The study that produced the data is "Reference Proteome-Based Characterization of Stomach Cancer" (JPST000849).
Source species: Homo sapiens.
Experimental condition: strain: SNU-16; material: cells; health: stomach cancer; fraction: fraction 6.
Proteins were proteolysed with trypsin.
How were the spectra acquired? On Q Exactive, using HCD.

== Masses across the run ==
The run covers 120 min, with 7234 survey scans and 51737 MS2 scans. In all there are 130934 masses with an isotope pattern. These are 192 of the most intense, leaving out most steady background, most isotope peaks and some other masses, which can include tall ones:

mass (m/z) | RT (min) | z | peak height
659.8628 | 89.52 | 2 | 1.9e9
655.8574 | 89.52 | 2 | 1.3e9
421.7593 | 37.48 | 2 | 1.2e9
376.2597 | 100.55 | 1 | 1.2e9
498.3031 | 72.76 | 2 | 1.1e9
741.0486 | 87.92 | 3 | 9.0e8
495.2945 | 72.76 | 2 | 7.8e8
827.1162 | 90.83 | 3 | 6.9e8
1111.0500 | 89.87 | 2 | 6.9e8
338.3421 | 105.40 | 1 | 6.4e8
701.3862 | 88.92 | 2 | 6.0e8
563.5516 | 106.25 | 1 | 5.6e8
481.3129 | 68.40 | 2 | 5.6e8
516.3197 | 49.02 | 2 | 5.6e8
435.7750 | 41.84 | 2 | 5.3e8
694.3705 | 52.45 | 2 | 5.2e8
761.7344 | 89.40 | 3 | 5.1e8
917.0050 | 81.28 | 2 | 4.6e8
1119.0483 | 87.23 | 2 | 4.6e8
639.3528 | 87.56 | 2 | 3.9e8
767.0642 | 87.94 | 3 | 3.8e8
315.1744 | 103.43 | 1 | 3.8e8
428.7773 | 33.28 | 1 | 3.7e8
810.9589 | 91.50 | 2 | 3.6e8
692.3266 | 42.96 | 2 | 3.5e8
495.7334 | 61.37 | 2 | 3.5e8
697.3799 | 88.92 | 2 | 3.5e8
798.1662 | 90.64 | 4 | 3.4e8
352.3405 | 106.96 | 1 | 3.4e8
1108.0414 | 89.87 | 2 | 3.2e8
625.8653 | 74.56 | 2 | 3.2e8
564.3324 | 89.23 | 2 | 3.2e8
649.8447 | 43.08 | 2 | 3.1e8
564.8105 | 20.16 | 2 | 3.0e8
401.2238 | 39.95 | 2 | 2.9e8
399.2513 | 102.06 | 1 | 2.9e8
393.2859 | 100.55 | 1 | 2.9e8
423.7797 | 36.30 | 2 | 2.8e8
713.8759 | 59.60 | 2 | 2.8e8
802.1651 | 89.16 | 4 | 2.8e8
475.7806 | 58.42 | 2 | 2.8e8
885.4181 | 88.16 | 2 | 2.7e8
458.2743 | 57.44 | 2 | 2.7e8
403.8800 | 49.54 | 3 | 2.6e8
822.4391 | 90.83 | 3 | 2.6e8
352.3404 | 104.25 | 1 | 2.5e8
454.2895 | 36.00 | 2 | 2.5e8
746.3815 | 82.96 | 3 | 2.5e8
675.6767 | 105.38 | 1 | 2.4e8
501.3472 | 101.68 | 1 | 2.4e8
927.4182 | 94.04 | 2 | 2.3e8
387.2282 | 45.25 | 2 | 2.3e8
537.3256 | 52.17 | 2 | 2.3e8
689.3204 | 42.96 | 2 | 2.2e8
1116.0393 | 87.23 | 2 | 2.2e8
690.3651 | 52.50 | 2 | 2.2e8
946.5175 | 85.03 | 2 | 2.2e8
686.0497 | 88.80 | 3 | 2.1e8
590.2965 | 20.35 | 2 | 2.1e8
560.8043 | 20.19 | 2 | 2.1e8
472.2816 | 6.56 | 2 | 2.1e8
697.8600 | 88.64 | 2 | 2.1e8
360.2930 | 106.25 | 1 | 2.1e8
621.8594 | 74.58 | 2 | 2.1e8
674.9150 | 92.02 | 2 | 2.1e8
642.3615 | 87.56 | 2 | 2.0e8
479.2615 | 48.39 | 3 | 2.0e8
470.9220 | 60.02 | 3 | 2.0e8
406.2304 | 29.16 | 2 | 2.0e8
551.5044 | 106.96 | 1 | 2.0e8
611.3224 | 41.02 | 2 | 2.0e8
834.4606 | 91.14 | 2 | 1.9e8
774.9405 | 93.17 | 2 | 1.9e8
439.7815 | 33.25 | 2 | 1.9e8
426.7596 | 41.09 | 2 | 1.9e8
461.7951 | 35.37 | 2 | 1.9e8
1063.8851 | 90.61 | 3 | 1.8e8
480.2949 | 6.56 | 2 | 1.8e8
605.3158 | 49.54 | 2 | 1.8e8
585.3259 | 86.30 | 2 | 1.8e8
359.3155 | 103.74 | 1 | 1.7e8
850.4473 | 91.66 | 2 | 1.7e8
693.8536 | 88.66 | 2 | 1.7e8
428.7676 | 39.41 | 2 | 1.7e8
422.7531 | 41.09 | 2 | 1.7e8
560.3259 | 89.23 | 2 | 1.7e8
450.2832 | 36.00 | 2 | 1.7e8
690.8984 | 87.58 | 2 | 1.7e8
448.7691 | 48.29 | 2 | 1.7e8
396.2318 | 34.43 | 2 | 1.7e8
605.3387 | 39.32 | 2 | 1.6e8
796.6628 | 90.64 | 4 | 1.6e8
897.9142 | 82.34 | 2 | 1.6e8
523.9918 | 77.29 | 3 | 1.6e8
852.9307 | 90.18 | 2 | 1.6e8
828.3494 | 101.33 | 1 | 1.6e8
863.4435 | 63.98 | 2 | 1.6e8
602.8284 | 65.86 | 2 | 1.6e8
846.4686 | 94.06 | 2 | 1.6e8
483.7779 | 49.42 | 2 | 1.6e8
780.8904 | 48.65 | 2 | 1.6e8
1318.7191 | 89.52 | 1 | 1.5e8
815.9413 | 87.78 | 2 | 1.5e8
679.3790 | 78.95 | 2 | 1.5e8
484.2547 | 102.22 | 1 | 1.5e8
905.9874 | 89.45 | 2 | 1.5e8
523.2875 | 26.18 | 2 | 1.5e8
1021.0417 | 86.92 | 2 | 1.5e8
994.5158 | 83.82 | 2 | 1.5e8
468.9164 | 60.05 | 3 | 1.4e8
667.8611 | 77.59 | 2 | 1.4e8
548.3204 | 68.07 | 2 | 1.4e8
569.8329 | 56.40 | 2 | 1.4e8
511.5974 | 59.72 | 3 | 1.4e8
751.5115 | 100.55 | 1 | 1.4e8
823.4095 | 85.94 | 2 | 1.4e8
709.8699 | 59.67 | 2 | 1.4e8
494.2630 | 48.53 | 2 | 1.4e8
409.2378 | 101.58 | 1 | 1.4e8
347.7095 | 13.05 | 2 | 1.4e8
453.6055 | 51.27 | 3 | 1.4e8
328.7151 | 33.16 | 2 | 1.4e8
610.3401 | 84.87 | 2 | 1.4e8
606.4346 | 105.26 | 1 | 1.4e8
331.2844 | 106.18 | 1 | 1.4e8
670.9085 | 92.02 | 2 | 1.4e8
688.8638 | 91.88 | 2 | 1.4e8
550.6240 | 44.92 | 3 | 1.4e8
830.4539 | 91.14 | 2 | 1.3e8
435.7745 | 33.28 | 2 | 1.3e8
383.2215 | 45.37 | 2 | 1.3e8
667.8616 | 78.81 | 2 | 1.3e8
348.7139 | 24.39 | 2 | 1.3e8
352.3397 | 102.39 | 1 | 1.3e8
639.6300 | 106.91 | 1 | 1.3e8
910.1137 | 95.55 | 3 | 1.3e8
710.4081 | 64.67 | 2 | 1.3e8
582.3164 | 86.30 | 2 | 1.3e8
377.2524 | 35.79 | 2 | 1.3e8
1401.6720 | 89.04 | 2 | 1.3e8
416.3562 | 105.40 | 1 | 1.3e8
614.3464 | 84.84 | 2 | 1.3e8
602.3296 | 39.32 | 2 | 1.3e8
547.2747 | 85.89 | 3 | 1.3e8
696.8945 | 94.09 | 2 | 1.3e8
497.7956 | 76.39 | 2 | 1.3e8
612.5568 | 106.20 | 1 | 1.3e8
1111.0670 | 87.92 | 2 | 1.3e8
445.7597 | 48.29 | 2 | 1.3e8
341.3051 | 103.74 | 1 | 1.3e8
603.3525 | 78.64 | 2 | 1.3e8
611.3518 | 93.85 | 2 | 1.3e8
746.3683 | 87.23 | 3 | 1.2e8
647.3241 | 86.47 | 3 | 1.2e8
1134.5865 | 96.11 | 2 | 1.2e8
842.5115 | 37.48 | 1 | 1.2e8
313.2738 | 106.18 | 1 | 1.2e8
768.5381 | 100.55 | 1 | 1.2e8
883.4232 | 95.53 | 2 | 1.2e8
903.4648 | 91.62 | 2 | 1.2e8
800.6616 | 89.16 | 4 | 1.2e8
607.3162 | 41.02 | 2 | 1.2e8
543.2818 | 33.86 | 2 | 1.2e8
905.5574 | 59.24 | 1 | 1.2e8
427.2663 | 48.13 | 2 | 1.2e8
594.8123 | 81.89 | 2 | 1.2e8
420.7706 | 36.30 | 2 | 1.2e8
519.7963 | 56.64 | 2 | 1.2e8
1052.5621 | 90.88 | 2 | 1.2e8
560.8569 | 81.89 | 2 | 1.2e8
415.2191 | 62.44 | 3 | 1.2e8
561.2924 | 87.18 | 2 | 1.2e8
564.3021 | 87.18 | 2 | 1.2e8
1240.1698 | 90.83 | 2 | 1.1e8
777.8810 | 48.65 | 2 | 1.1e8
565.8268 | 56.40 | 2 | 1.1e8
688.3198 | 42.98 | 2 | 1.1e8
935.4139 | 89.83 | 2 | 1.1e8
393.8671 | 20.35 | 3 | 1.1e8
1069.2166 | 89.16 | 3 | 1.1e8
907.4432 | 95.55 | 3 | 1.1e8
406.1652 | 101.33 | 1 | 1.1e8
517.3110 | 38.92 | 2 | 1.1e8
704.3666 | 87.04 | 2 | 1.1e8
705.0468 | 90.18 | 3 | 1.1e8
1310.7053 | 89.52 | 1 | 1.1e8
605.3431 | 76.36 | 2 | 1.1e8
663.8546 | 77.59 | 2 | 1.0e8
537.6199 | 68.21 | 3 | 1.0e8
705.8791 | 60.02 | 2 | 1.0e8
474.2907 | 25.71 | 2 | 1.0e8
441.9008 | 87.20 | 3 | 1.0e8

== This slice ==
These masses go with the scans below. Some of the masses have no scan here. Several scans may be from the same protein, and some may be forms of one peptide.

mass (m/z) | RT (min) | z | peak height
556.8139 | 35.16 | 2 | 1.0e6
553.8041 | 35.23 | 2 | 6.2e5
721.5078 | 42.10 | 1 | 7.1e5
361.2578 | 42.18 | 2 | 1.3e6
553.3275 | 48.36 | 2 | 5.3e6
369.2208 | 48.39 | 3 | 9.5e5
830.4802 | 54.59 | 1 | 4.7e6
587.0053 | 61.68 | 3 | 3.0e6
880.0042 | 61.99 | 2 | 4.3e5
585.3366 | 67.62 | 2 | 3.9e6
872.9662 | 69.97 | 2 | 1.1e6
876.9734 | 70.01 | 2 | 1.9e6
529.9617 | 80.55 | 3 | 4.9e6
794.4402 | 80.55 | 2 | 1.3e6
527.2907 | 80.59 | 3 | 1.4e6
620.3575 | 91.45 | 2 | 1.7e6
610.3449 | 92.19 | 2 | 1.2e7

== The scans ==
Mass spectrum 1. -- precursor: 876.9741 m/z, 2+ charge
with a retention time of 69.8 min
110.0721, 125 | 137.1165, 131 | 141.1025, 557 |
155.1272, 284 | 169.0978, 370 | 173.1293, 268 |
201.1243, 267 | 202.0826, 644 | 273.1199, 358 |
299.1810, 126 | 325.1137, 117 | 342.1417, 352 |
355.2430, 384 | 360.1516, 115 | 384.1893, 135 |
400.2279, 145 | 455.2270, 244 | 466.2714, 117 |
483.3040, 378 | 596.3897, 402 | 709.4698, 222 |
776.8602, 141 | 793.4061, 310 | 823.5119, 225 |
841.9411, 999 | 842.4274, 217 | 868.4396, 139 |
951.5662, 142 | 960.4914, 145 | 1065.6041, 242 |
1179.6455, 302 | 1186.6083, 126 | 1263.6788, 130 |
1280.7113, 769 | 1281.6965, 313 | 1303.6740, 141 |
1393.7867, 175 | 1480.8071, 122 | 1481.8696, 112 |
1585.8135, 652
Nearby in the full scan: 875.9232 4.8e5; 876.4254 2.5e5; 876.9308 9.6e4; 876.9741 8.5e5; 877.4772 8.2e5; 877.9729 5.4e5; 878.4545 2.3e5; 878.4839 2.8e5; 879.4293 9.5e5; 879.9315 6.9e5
What it could be:
1. SNASLTNNQNLIQSLK(+8): 99%
Peaks accounted for: 1280.7113 = y11 | 202.0826 = b2 | 596.3897 = y5 | 355.2430 = y3 | 483.3040 = y4 | 273.1199 = b3 | 342.1417 = b4-H2O | 1179.6455 = y10 | 155.1272 = y1 | 173.1293 = SL-CO internal | 201.1243 = SL internal | 455.2270 = b5-H2O | 1065.6041 = y9 | 823.5119 = y7 | 709.4698 = y6 | 1393.7867 = y12 | 951.5662 = y8 | 137.1165 = y1-H2O | 1263.6788 = y11-NH3 | 1480.8071 = y13 | 466.2714 = y4-NH3 | 360.1516 = b4

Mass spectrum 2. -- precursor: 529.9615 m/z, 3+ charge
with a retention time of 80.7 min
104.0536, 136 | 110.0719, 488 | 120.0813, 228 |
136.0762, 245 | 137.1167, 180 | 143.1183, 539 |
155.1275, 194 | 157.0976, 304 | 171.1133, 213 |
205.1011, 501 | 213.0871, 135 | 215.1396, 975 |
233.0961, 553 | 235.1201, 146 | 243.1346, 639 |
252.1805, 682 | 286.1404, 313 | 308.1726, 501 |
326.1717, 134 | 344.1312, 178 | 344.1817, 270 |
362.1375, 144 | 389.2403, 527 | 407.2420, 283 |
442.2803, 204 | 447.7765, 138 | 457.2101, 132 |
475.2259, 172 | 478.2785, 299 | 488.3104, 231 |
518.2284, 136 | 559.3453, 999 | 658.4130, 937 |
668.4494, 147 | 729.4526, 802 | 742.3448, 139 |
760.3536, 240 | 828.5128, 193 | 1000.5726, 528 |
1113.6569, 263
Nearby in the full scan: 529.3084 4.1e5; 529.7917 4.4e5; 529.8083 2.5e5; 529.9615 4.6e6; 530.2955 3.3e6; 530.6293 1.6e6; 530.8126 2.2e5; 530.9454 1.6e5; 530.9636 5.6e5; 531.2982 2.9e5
What it could be:
1. IETMLGDVAVAVHPK(+8): 99%
Peaks accounted for: 559.3453 = y5 | 215.1396 = a2 | 658.4130 = y6 | 729.4526 = y7 | 252.1805 = y2 | 243.1346 = b2 | 233.0961 = TM internal | 143.1183 = LG-CO internal | 1000.5726 = y10 | 389.2403 = y3 | 205.1011 = TM-CO internal | 308.1726 = AVH internal | 110.0719 = imm H | 286.1404 = LGD internal | 407.2420 = VAVH internal | 344.1817 = b3 | 1113.6569 = y11 | 760.3536 = b7 | 488.3104 = y4 | 171.1133 = LG internal | 155.1275 = y1 | 828.5128 = y8 | 137.1167 = y1-H2O | 344.1312 = ETM-H2O internal | 475.2259 = b4 | 235.1201 = HP internal | 362.1375 = ETM internal | 742.3448 = b7-H2O | 104.0536 = imm M | 326.1717 = b3-H2O | 457.2101 = b4-H2O

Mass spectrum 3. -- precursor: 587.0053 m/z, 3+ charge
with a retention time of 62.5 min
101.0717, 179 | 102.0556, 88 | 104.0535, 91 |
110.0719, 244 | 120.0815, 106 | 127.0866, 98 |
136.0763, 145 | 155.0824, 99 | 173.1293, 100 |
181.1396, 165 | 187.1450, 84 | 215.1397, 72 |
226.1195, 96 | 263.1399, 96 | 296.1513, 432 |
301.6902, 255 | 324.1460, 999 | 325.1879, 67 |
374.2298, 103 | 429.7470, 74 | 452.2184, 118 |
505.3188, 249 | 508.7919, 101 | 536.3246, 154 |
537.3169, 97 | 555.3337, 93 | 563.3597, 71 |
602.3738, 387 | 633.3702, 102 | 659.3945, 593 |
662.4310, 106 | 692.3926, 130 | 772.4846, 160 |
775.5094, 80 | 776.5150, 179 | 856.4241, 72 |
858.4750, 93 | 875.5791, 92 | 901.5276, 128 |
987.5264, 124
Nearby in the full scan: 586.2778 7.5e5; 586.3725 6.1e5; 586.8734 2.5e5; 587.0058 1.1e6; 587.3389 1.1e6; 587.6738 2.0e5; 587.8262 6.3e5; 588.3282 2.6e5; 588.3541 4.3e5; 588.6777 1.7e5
What it could be:
1. LTIHAPPQELGPPVQR(+6): 99%
Peaks accounted for: 659.3945 = y6 | 602.3738 = y5 | 301.6902 = y5(2+) | 505.3188 = y4 | 110.0719 = imm H | 101.0717 = imm Q | 181.1396 = y1 | 772.4846 = y7 | 536.3246 = b5 | 901.5276 = y8 | 987.5264 = b9 | 452.2184 = PPQE internal | 633.3702 = b6 | 155.0824 = GP internal | 127.0866 = GP-CO internal | 226.1195 = PQ internal | 858.4750 = b8 | 102.0556 = imm E | 187.1450 = a2 | 429.7470 = b8(2+) | 215.1397 = b2 | 325.1879 = PVQ internal

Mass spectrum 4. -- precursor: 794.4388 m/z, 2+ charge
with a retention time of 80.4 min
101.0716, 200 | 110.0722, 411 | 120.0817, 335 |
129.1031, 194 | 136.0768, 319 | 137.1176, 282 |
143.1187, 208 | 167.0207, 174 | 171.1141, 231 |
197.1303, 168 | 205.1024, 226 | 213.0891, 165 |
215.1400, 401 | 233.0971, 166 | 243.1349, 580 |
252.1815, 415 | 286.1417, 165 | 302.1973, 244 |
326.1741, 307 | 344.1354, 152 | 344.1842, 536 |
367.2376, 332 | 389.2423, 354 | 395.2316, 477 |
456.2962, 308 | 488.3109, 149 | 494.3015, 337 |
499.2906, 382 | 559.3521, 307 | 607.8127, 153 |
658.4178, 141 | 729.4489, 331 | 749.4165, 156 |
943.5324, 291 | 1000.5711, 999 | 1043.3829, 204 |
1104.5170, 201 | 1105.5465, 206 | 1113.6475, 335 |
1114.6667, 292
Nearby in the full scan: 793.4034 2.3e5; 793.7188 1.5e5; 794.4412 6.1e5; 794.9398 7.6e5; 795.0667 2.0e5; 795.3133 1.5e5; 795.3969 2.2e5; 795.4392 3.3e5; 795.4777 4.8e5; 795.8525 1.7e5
The same neutral mass as scan 2, at another charge and at about the same time. Shared peaks include scan 2's y2, y3, y4, y5, y6, y7, y10 and y11.
What it could be:
1. IETMLGDVAVAVHPK(+8): 99%
Peaks accounted for: 1000.5711 = y10 | 243.1349 = b2 | 344.1842 = b3 | 252.1815 = y2 | 110.0722 = imm H | 215.1400 = a2 | 389.2423 = y3 | 1113.6475 = y11 | 729.4489 = y7 | 559.3521 = y5 | 326.1741 = b3-H2O | 137.1176 = y1-H2O | 171.1141 = LG internal | 205.1024 = TM-CO internal | 143.1187 = LG-CO internal | 233.0971 = TM internal | 286.1417 = LGD internal | 488.3109 = y4 | 658.4178 = y6

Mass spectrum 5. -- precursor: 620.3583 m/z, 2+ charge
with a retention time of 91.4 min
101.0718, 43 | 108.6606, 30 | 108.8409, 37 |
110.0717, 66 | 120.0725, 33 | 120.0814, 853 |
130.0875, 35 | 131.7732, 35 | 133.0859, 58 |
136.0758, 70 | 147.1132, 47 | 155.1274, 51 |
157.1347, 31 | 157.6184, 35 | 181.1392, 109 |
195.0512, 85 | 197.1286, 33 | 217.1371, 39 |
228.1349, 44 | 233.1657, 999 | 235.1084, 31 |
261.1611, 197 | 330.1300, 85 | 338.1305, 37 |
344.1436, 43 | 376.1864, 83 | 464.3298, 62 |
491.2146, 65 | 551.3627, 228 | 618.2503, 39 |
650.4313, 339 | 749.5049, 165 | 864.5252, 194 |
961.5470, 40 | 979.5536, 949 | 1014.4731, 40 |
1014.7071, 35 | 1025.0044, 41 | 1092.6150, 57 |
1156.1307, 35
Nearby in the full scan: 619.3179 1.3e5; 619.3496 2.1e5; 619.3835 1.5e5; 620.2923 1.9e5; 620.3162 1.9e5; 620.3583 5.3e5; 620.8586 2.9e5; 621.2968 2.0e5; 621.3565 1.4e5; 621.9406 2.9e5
What it could be:
1. FIDDVVSAVLR(+6): 99%
Peaks accounted for: 233.1657 = a2 | 979.5536 = y9 | 120.0814 = imm F | 650.4313 = y6 | 551.3627 = y5 | 261.1611 = b2 | 864.5252 = y8 | 749.5049 = y7 | 181.1392 = y1 | 330.1300 = DDV internal | 376.1864 = b3 | 491.2146 = b4 | 464.3298 = y4 | 344.1436 = IDD internal | 961.5470 = y9-H2O

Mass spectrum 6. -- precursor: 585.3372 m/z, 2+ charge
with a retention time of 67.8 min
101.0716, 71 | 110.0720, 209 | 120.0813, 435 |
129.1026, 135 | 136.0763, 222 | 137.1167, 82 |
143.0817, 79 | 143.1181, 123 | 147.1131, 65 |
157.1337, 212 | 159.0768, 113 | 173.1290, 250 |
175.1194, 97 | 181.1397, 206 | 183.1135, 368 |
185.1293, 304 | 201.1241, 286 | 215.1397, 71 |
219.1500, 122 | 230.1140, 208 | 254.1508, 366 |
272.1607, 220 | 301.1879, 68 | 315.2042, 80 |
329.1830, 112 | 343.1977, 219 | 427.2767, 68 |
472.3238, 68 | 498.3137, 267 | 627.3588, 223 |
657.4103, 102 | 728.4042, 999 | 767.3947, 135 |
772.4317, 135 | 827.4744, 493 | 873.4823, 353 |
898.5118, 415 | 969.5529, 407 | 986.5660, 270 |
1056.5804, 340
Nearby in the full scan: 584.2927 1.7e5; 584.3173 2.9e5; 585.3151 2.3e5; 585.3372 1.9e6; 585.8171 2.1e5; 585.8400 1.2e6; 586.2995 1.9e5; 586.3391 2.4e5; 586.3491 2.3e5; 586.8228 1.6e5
What it could be:
1. LSAAVTEAFVR(+6): 99%
Peaks accounted for: 728.4042 = y6 | 827.4744 = y7 | 120.0813 = imm F | 898.5118 = y8 | 969.5529 = y9 | 183.1135 = b2-H2O | 254.1508 = b3-H2O | 1056.5804 = y10 | 201.1241 = b2 | 498.3137 = y4 | 173.1290 = a2 | 627.3588 = y5 | 272.1607 = b3 | 343.1977 = b4 | 230.1140 = SAA internal | 181.1397 = y1 | 159.0768 = SA internal | 329.1830 = SAAV internal | 315.2042 = a4 | 143.0817 = AA internal | 427.2767 = y3

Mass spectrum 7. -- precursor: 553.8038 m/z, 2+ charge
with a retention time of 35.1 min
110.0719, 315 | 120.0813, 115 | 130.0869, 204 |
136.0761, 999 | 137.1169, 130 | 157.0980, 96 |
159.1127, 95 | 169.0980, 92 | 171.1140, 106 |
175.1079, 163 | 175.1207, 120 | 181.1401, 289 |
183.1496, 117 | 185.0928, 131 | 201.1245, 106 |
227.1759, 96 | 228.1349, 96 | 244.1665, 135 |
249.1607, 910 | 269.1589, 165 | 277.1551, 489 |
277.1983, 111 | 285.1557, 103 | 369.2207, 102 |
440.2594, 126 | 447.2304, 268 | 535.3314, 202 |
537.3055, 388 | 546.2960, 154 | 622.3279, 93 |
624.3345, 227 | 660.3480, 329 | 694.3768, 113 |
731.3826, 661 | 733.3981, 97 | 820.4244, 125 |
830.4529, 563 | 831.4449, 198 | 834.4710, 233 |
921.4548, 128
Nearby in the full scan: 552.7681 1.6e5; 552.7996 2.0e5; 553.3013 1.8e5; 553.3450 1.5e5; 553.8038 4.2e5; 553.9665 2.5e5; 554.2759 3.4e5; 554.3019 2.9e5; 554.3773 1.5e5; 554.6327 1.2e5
What it could be:
1. LYVANVGTNR: 99%
Peaks accounted for: 136.0761 = imm Y | 249.1607 = a2 | 731.3826 = y7 | 830.4529 = y8 | 277.1551 = b2 | 660.3480 = y6 | 447.2304 = y4 | 546.2960 = y5 | 175.1207 = y1 | 171.1140 = VA internal | 285.1557 = VAN internal | 157.0980 = VG internal

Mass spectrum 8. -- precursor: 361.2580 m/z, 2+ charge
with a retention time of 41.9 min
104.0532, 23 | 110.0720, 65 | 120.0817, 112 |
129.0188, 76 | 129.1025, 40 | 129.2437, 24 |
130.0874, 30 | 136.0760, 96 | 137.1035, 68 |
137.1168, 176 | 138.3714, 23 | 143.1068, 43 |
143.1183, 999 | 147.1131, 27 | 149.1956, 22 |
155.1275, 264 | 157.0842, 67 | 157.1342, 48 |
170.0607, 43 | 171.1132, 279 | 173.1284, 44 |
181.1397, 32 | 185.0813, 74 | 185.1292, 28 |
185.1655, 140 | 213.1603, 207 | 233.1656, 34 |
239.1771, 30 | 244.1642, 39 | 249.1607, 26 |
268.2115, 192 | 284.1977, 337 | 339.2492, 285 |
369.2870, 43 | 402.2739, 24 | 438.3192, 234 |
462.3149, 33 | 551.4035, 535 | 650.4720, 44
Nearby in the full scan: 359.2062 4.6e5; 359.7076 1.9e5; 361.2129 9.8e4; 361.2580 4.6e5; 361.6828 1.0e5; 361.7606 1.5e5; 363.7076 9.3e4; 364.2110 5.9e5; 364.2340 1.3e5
What it could be:
1. AVLVALK(+8): 99%
Peaks accounted for: 143.1183 = a2 | 551.4035 = y5 | 284.1977 = b3 | 339.2492 = y3 | 171.1132 = b2 | 155.1275 = y1 | 438.3192 = y4 | 213.1603 = VL internal | 268.2115 = y2 | 137.1168 = y1-H2O | 185.1655 = VL-CO internal | 157.1342 = AL-CO internal | 650.4720 = y6 | 185.1292 = AL internal

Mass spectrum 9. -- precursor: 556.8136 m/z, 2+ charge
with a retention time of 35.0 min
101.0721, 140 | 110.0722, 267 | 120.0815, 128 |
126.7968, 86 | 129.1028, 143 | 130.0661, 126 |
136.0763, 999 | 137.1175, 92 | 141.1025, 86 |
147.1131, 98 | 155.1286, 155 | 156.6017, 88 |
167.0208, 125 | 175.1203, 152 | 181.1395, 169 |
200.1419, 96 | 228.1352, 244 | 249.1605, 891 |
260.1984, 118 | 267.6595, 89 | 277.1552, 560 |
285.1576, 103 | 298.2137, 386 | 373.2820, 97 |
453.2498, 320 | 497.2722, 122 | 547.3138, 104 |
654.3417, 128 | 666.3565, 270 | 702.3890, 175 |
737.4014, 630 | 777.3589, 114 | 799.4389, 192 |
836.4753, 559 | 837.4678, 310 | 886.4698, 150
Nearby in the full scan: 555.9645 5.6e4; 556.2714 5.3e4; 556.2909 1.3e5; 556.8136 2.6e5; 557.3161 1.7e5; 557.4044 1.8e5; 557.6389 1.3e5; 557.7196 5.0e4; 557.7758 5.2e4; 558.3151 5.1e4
Relative to scan 7, the neutral mass is about 6.02 Da heavier. Recurring here: scan 7's b2. Shifted by that mass: that scan's y1 to 181.1395, y4 to 453.2498, y6 to 666.3565, y7 to 737.4014, y8 to 836.4753.
What it could be:
1. LYVANVGTNR(+6): 99%
Peaks accounted for: 136.0763 = imm Y | 249.1605 = a2 | 737.4014 = y7 | 277.1552 = b2 | 836.4753 = y8 | 453.2498 = y4 | 666.3565 = y6 | 181.1395 = y1 | 285.1576 = VAN internal | 267.6595 = y5-H2O(2+)

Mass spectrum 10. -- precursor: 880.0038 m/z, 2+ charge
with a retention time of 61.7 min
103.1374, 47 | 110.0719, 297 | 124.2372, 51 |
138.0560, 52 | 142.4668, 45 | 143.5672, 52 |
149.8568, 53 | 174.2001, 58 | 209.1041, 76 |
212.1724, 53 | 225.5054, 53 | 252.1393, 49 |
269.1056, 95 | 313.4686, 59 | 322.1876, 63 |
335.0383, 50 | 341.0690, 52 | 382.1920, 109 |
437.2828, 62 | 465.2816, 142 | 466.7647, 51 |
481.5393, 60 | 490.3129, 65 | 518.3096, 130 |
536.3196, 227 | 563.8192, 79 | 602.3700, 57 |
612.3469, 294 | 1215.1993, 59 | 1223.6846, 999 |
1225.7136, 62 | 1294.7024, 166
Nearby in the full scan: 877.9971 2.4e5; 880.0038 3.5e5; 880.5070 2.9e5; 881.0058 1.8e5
What it could be:
1. LTIHAPPQELGPPVQR(+6): 90%
Peaks accounted for: 1223.6846 = y11 | 110.0719 = imm H | 612.3469 = y11(2+) | 536.3196 = b5 | 465.2816 = b4 | 518.3096 = b5-H2O | 563.8192 = y10(2+) | 209.1041 = HA internal | 322.1876 = IHA internal | 602.3700 = y5

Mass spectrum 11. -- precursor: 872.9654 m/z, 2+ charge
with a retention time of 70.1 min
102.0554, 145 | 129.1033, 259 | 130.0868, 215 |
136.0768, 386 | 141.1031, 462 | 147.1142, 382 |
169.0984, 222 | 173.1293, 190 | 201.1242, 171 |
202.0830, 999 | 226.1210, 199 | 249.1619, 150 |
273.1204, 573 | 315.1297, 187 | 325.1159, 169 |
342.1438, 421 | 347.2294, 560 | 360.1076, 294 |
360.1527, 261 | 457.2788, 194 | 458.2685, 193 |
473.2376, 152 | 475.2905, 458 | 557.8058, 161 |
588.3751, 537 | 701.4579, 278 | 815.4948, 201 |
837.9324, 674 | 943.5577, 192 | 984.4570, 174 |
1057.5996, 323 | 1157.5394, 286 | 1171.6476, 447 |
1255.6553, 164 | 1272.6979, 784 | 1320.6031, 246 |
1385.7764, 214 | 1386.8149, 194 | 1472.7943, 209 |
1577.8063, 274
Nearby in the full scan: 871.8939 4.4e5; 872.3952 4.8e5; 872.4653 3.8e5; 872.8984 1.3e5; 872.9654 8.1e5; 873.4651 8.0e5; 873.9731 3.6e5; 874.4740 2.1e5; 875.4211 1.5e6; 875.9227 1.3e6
Compared with scan 1, the neutral mass is about 8.02 Da lighter. Recurring here: scan 1's b2, b3 and b4. Shifted by that mass: scan 1's y1 to 147.1142, y3 to 347.2294, y4 to 475.2905, y5 to 588.3751, y6 to 701.4579.
What it could be:
1. SNASLTNNQNLIQSLK: 99%
Peaks accounted for: 202.0830 = b2 | 1272.6979 = y11 | 273.1204 = b3 | 347.2294 = y3 | 588.3751 = y5 | 475.2905 = y4 | 1171.6476 = y10 | 342.1438 = b4-H2O | 147.1142 = y1 | 1057.5996 = y9 | 701.4579 = y6 | 360.1527 = b4 | 129.1033 = y1-H2O | 130.0868 = y1-NH3 | 1385.7764 = y12 | 1472.7943 = y13 | 815.4948 = y7 | 457.2788 = y4-H2O | 458.2685 = y4-NH3 | 943.5577 = y8 | 173.1293 = SL-CO internal | 201.1242 = SL internal | 1255.6553 = y11-NH3 | 473.2376 = b5

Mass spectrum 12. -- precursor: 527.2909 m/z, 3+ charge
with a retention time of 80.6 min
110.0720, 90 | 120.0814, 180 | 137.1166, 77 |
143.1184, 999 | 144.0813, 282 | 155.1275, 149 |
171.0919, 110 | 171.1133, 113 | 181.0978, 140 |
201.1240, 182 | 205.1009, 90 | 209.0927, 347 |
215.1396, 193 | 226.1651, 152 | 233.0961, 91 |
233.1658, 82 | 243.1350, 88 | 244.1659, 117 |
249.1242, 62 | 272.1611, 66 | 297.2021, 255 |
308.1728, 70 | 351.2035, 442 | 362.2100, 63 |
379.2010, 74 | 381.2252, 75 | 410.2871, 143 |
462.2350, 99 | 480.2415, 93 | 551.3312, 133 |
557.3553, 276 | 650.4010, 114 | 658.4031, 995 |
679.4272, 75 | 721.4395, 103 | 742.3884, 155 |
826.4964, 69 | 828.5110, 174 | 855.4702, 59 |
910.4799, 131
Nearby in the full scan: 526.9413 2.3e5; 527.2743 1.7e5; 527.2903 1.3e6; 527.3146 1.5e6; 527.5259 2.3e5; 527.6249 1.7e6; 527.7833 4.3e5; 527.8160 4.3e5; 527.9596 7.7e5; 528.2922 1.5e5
Compared with scan 2, the neutral mass is about 8.01 Da lighter. Shared peaks include that scan's b2. Shifted by that mass: that scan's y2 to 244.1659, y3 to 381.2252, y5 to 551.3312, y6 to 650.4010, y7 to 721.4395.
What it could be:
1. IETMLGDVAVAVHPK: 90%
Peaks accounted for: 215.1396 = a2 | 551.3312 = y5 | 244.1659 = y2 | 650.4010 = y6 | 721.4395 = y7 | 110.0720 = imm H | 243.1350 = b2 | 381.2252 = y3

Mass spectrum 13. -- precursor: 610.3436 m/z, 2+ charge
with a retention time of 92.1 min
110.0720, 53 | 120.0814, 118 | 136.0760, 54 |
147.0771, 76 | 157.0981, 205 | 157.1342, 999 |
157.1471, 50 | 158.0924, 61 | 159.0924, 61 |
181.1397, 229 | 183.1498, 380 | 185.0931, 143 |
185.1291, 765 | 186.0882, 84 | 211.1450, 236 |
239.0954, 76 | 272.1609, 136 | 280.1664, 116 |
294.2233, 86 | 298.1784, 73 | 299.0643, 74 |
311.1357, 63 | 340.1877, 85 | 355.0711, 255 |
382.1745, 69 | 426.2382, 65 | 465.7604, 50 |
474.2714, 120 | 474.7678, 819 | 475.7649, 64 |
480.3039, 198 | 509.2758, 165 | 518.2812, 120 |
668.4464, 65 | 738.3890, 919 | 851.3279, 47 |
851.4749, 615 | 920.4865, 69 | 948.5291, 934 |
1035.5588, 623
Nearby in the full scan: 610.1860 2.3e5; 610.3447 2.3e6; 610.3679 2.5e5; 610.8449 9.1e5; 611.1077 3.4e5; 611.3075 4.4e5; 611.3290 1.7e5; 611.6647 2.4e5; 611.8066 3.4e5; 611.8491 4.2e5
What it could be:
1. ALSPLEEWLR(+6): 99%
Peaks accounted for: 157.1342 = a2 | 948.5291 = y7 | 738.3890 = y5 | 474.7678 = y7(2+) | 185.1291 = b2 | 1035.5588 = y8 | 851.4749 = y6 | 183.1498 = PL-CO internal | 211.1450 = PL internal | 181.1397 = y1 | 157.0981 = SP-CO internal | 480.3039 = y3 | 509.2758 = y8-H2O(2+) | 185.0931 = SP internal | 272.1609 = b3 | 518.2812 = y8(2+) | 280.1664 = LSP-H2O internal | 294.2233 = y2 | 340.1877 = PLE internal | 298.1784 = LSP internal | 426.2382 = y6(2+) | 159.0924 = imm W | 465.7604 = y7-H2O(2+)

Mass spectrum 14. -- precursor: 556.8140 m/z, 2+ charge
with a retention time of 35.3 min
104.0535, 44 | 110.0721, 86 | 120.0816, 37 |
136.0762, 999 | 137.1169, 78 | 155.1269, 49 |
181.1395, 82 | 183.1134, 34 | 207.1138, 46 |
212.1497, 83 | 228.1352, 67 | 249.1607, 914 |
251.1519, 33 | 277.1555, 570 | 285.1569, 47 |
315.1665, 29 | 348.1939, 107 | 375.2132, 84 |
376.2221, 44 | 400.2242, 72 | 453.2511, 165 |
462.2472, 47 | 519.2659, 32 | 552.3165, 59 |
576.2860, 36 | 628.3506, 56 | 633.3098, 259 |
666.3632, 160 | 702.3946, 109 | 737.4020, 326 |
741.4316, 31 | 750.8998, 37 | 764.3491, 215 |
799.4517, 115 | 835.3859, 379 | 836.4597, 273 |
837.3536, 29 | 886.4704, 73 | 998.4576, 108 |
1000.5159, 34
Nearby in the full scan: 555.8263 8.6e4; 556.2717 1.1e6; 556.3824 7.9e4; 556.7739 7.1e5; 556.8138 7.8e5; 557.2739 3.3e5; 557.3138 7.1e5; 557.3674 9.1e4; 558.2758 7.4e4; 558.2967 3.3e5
Same precursor as scan 9 and at about the same time. Shared peaks include that scan's b2, y1, y4, y6, y7 and y8.
What it could be:
1. LYVANVGTNR(+6): 99%
Peaks accounted for: 136.0762 = imm Y | 249.1607 = a2 | 277.1555 = b2 | 737.4020 = y7 | 836.4597 = y8 | 453.2511 = y4 | 666.3632 = y6 | 181.1395 = y1 | 552.3165 = y5 | 285.1569 = VAN internal | 376.2221 = b3

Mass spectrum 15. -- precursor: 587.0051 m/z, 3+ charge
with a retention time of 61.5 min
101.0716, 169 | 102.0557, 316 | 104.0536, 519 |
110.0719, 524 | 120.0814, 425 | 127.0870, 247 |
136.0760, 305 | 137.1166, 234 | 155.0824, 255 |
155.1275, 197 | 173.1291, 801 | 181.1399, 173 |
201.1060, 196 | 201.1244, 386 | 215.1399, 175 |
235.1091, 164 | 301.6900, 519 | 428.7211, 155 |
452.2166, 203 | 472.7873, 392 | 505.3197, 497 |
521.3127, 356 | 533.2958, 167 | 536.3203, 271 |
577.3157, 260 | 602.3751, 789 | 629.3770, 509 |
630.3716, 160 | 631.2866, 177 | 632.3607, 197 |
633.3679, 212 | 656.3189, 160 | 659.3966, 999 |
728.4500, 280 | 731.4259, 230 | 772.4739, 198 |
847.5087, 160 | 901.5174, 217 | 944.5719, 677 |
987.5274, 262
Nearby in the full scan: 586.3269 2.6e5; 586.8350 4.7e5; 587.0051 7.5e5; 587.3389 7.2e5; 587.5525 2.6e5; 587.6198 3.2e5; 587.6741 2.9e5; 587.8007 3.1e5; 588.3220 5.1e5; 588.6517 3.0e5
The same precursor as scan 3. The peaks in common include scan 3's b9, y1, y4, y5, y5(2+), y6, y7 and y8.
What it could be:
1. LTIHAPPQELGPPVQR(+6): 99%
Peaks accounted for: 659.3966 = y6 | 602.3751 = y5 | 110.0719 = imm H | 301.6900 = y5(2+) | 505.3197 = y4 | 102.0557 = imm E | 536.3203 = b5 | 987.5274 = b9 | 901.5174 = y8 | 633.3679 = b6 | 452.2166 = PPQE internal | 772.4739 = y7 | 215.1399 = b2 | 181.1399 = y1 | 101.0716 = imm Q

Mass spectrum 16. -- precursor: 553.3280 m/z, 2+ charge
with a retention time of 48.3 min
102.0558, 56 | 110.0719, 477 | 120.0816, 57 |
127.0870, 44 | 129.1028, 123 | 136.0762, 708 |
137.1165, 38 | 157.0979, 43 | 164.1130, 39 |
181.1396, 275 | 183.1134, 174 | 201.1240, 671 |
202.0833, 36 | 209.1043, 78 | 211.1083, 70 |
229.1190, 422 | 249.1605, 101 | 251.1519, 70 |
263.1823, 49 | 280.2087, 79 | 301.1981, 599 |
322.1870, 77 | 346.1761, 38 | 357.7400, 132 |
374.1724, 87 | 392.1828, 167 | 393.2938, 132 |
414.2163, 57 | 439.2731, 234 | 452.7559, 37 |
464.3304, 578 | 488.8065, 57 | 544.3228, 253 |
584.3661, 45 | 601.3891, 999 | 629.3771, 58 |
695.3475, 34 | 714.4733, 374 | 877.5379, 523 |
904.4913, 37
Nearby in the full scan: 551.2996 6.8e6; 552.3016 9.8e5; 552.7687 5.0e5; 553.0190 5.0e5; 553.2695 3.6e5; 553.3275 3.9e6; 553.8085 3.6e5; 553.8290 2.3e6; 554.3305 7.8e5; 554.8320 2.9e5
What it could be:
1. EVYLHAIVR(+6): 99%
Peaks accounted for: 601.3891 = y5 | 136.0762 = imm Y | 201.1240 = a2 | 301.1981 = y5(2+) | 464.3304 = y4 | 877.5379 = y7 | 110.0719 = imm H | 229.1190 = b2 | 714.4733 = y6 | 181.1396 = y1 | 544.3228 = p-H2O(2+) | 439.2731 = y7(2+) | 392.1828 = b3 | 357.7400 = y6(2+) | 393.2938 = y3 | 374.1724 = b3-H2O | 280.2087 = y2 | 209.1043 = HA internal | 322.1870 = LHA internal | 251.1519 = LH internal | 211.1083 = b2-H2O | 488.8065 = y8(2+) | 414.2163 = YLH internal | 102.0558 = a1 | 263.1823 = y2-NH3 | 584.3661 = y5-NH3 | 164.1130 = y1-NH3 | 695.3475 = b6-H2O

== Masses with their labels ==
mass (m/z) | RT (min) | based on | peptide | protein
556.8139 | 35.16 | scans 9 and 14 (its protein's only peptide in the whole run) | LYVANVGTNR(+6) | TAB1 (rests on one peptide)
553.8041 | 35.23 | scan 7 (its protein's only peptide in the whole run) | LYVANVGTNR | TAB1 (rests on one peptide)
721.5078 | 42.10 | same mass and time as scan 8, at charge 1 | AVLVALK(+8) | VARS1 (or a close relative)
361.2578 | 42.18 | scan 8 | AVLVALK(+8) | VARS1 (or a close relative)
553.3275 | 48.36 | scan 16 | EVYLHAIVR(+6) | VARS1
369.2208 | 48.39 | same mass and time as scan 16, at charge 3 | EVYLHAIVR(+6) | VARS1
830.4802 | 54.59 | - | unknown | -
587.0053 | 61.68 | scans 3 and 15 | LTIHAPPQELGPPVQR(+6) | TPR
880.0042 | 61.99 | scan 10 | LTIHAPPQELGPPVQR(+6) | TPR
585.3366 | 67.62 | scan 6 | LSAAVTEAFVR(+6) | VARS1
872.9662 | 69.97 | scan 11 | SNASLTNNQNLIQSLK | TPR
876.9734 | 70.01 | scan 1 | SNASLTNNQNLIQSLK(+8) | TPR
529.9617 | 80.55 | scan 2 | IETMLGDVAVAVHPK(+8) | VARS1
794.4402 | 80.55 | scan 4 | IETMLGDVAVAVHPK(+8) | VARS1
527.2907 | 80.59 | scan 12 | IETMLGDVAVAVHPK | VARS1
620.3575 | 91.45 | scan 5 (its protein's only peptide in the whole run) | FIDDVVSAVLR(+6) | PCYOX1L (rests on one peptide)
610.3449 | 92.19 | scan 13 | ALSPLEEWLR(+6) | VARS1

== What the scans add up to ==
- Scans 1, 3, 10, 11 and 15: 2 peptides of Nucleoprotein TPR (TPR, P12270). These scans cover residues 1385-1400 and 2085-2100 of its 2363 residues.
- Scans 2, 4, 6, 8, 12, 13 and 16: 5 peptides of Valine--tRNA ligase (VARS1, P26640). These scans cover residues 138-147, 451-461, 538-552, 639-645 and 848-856 of its 1264 residues. 1 of the peptides could also come from a close relative.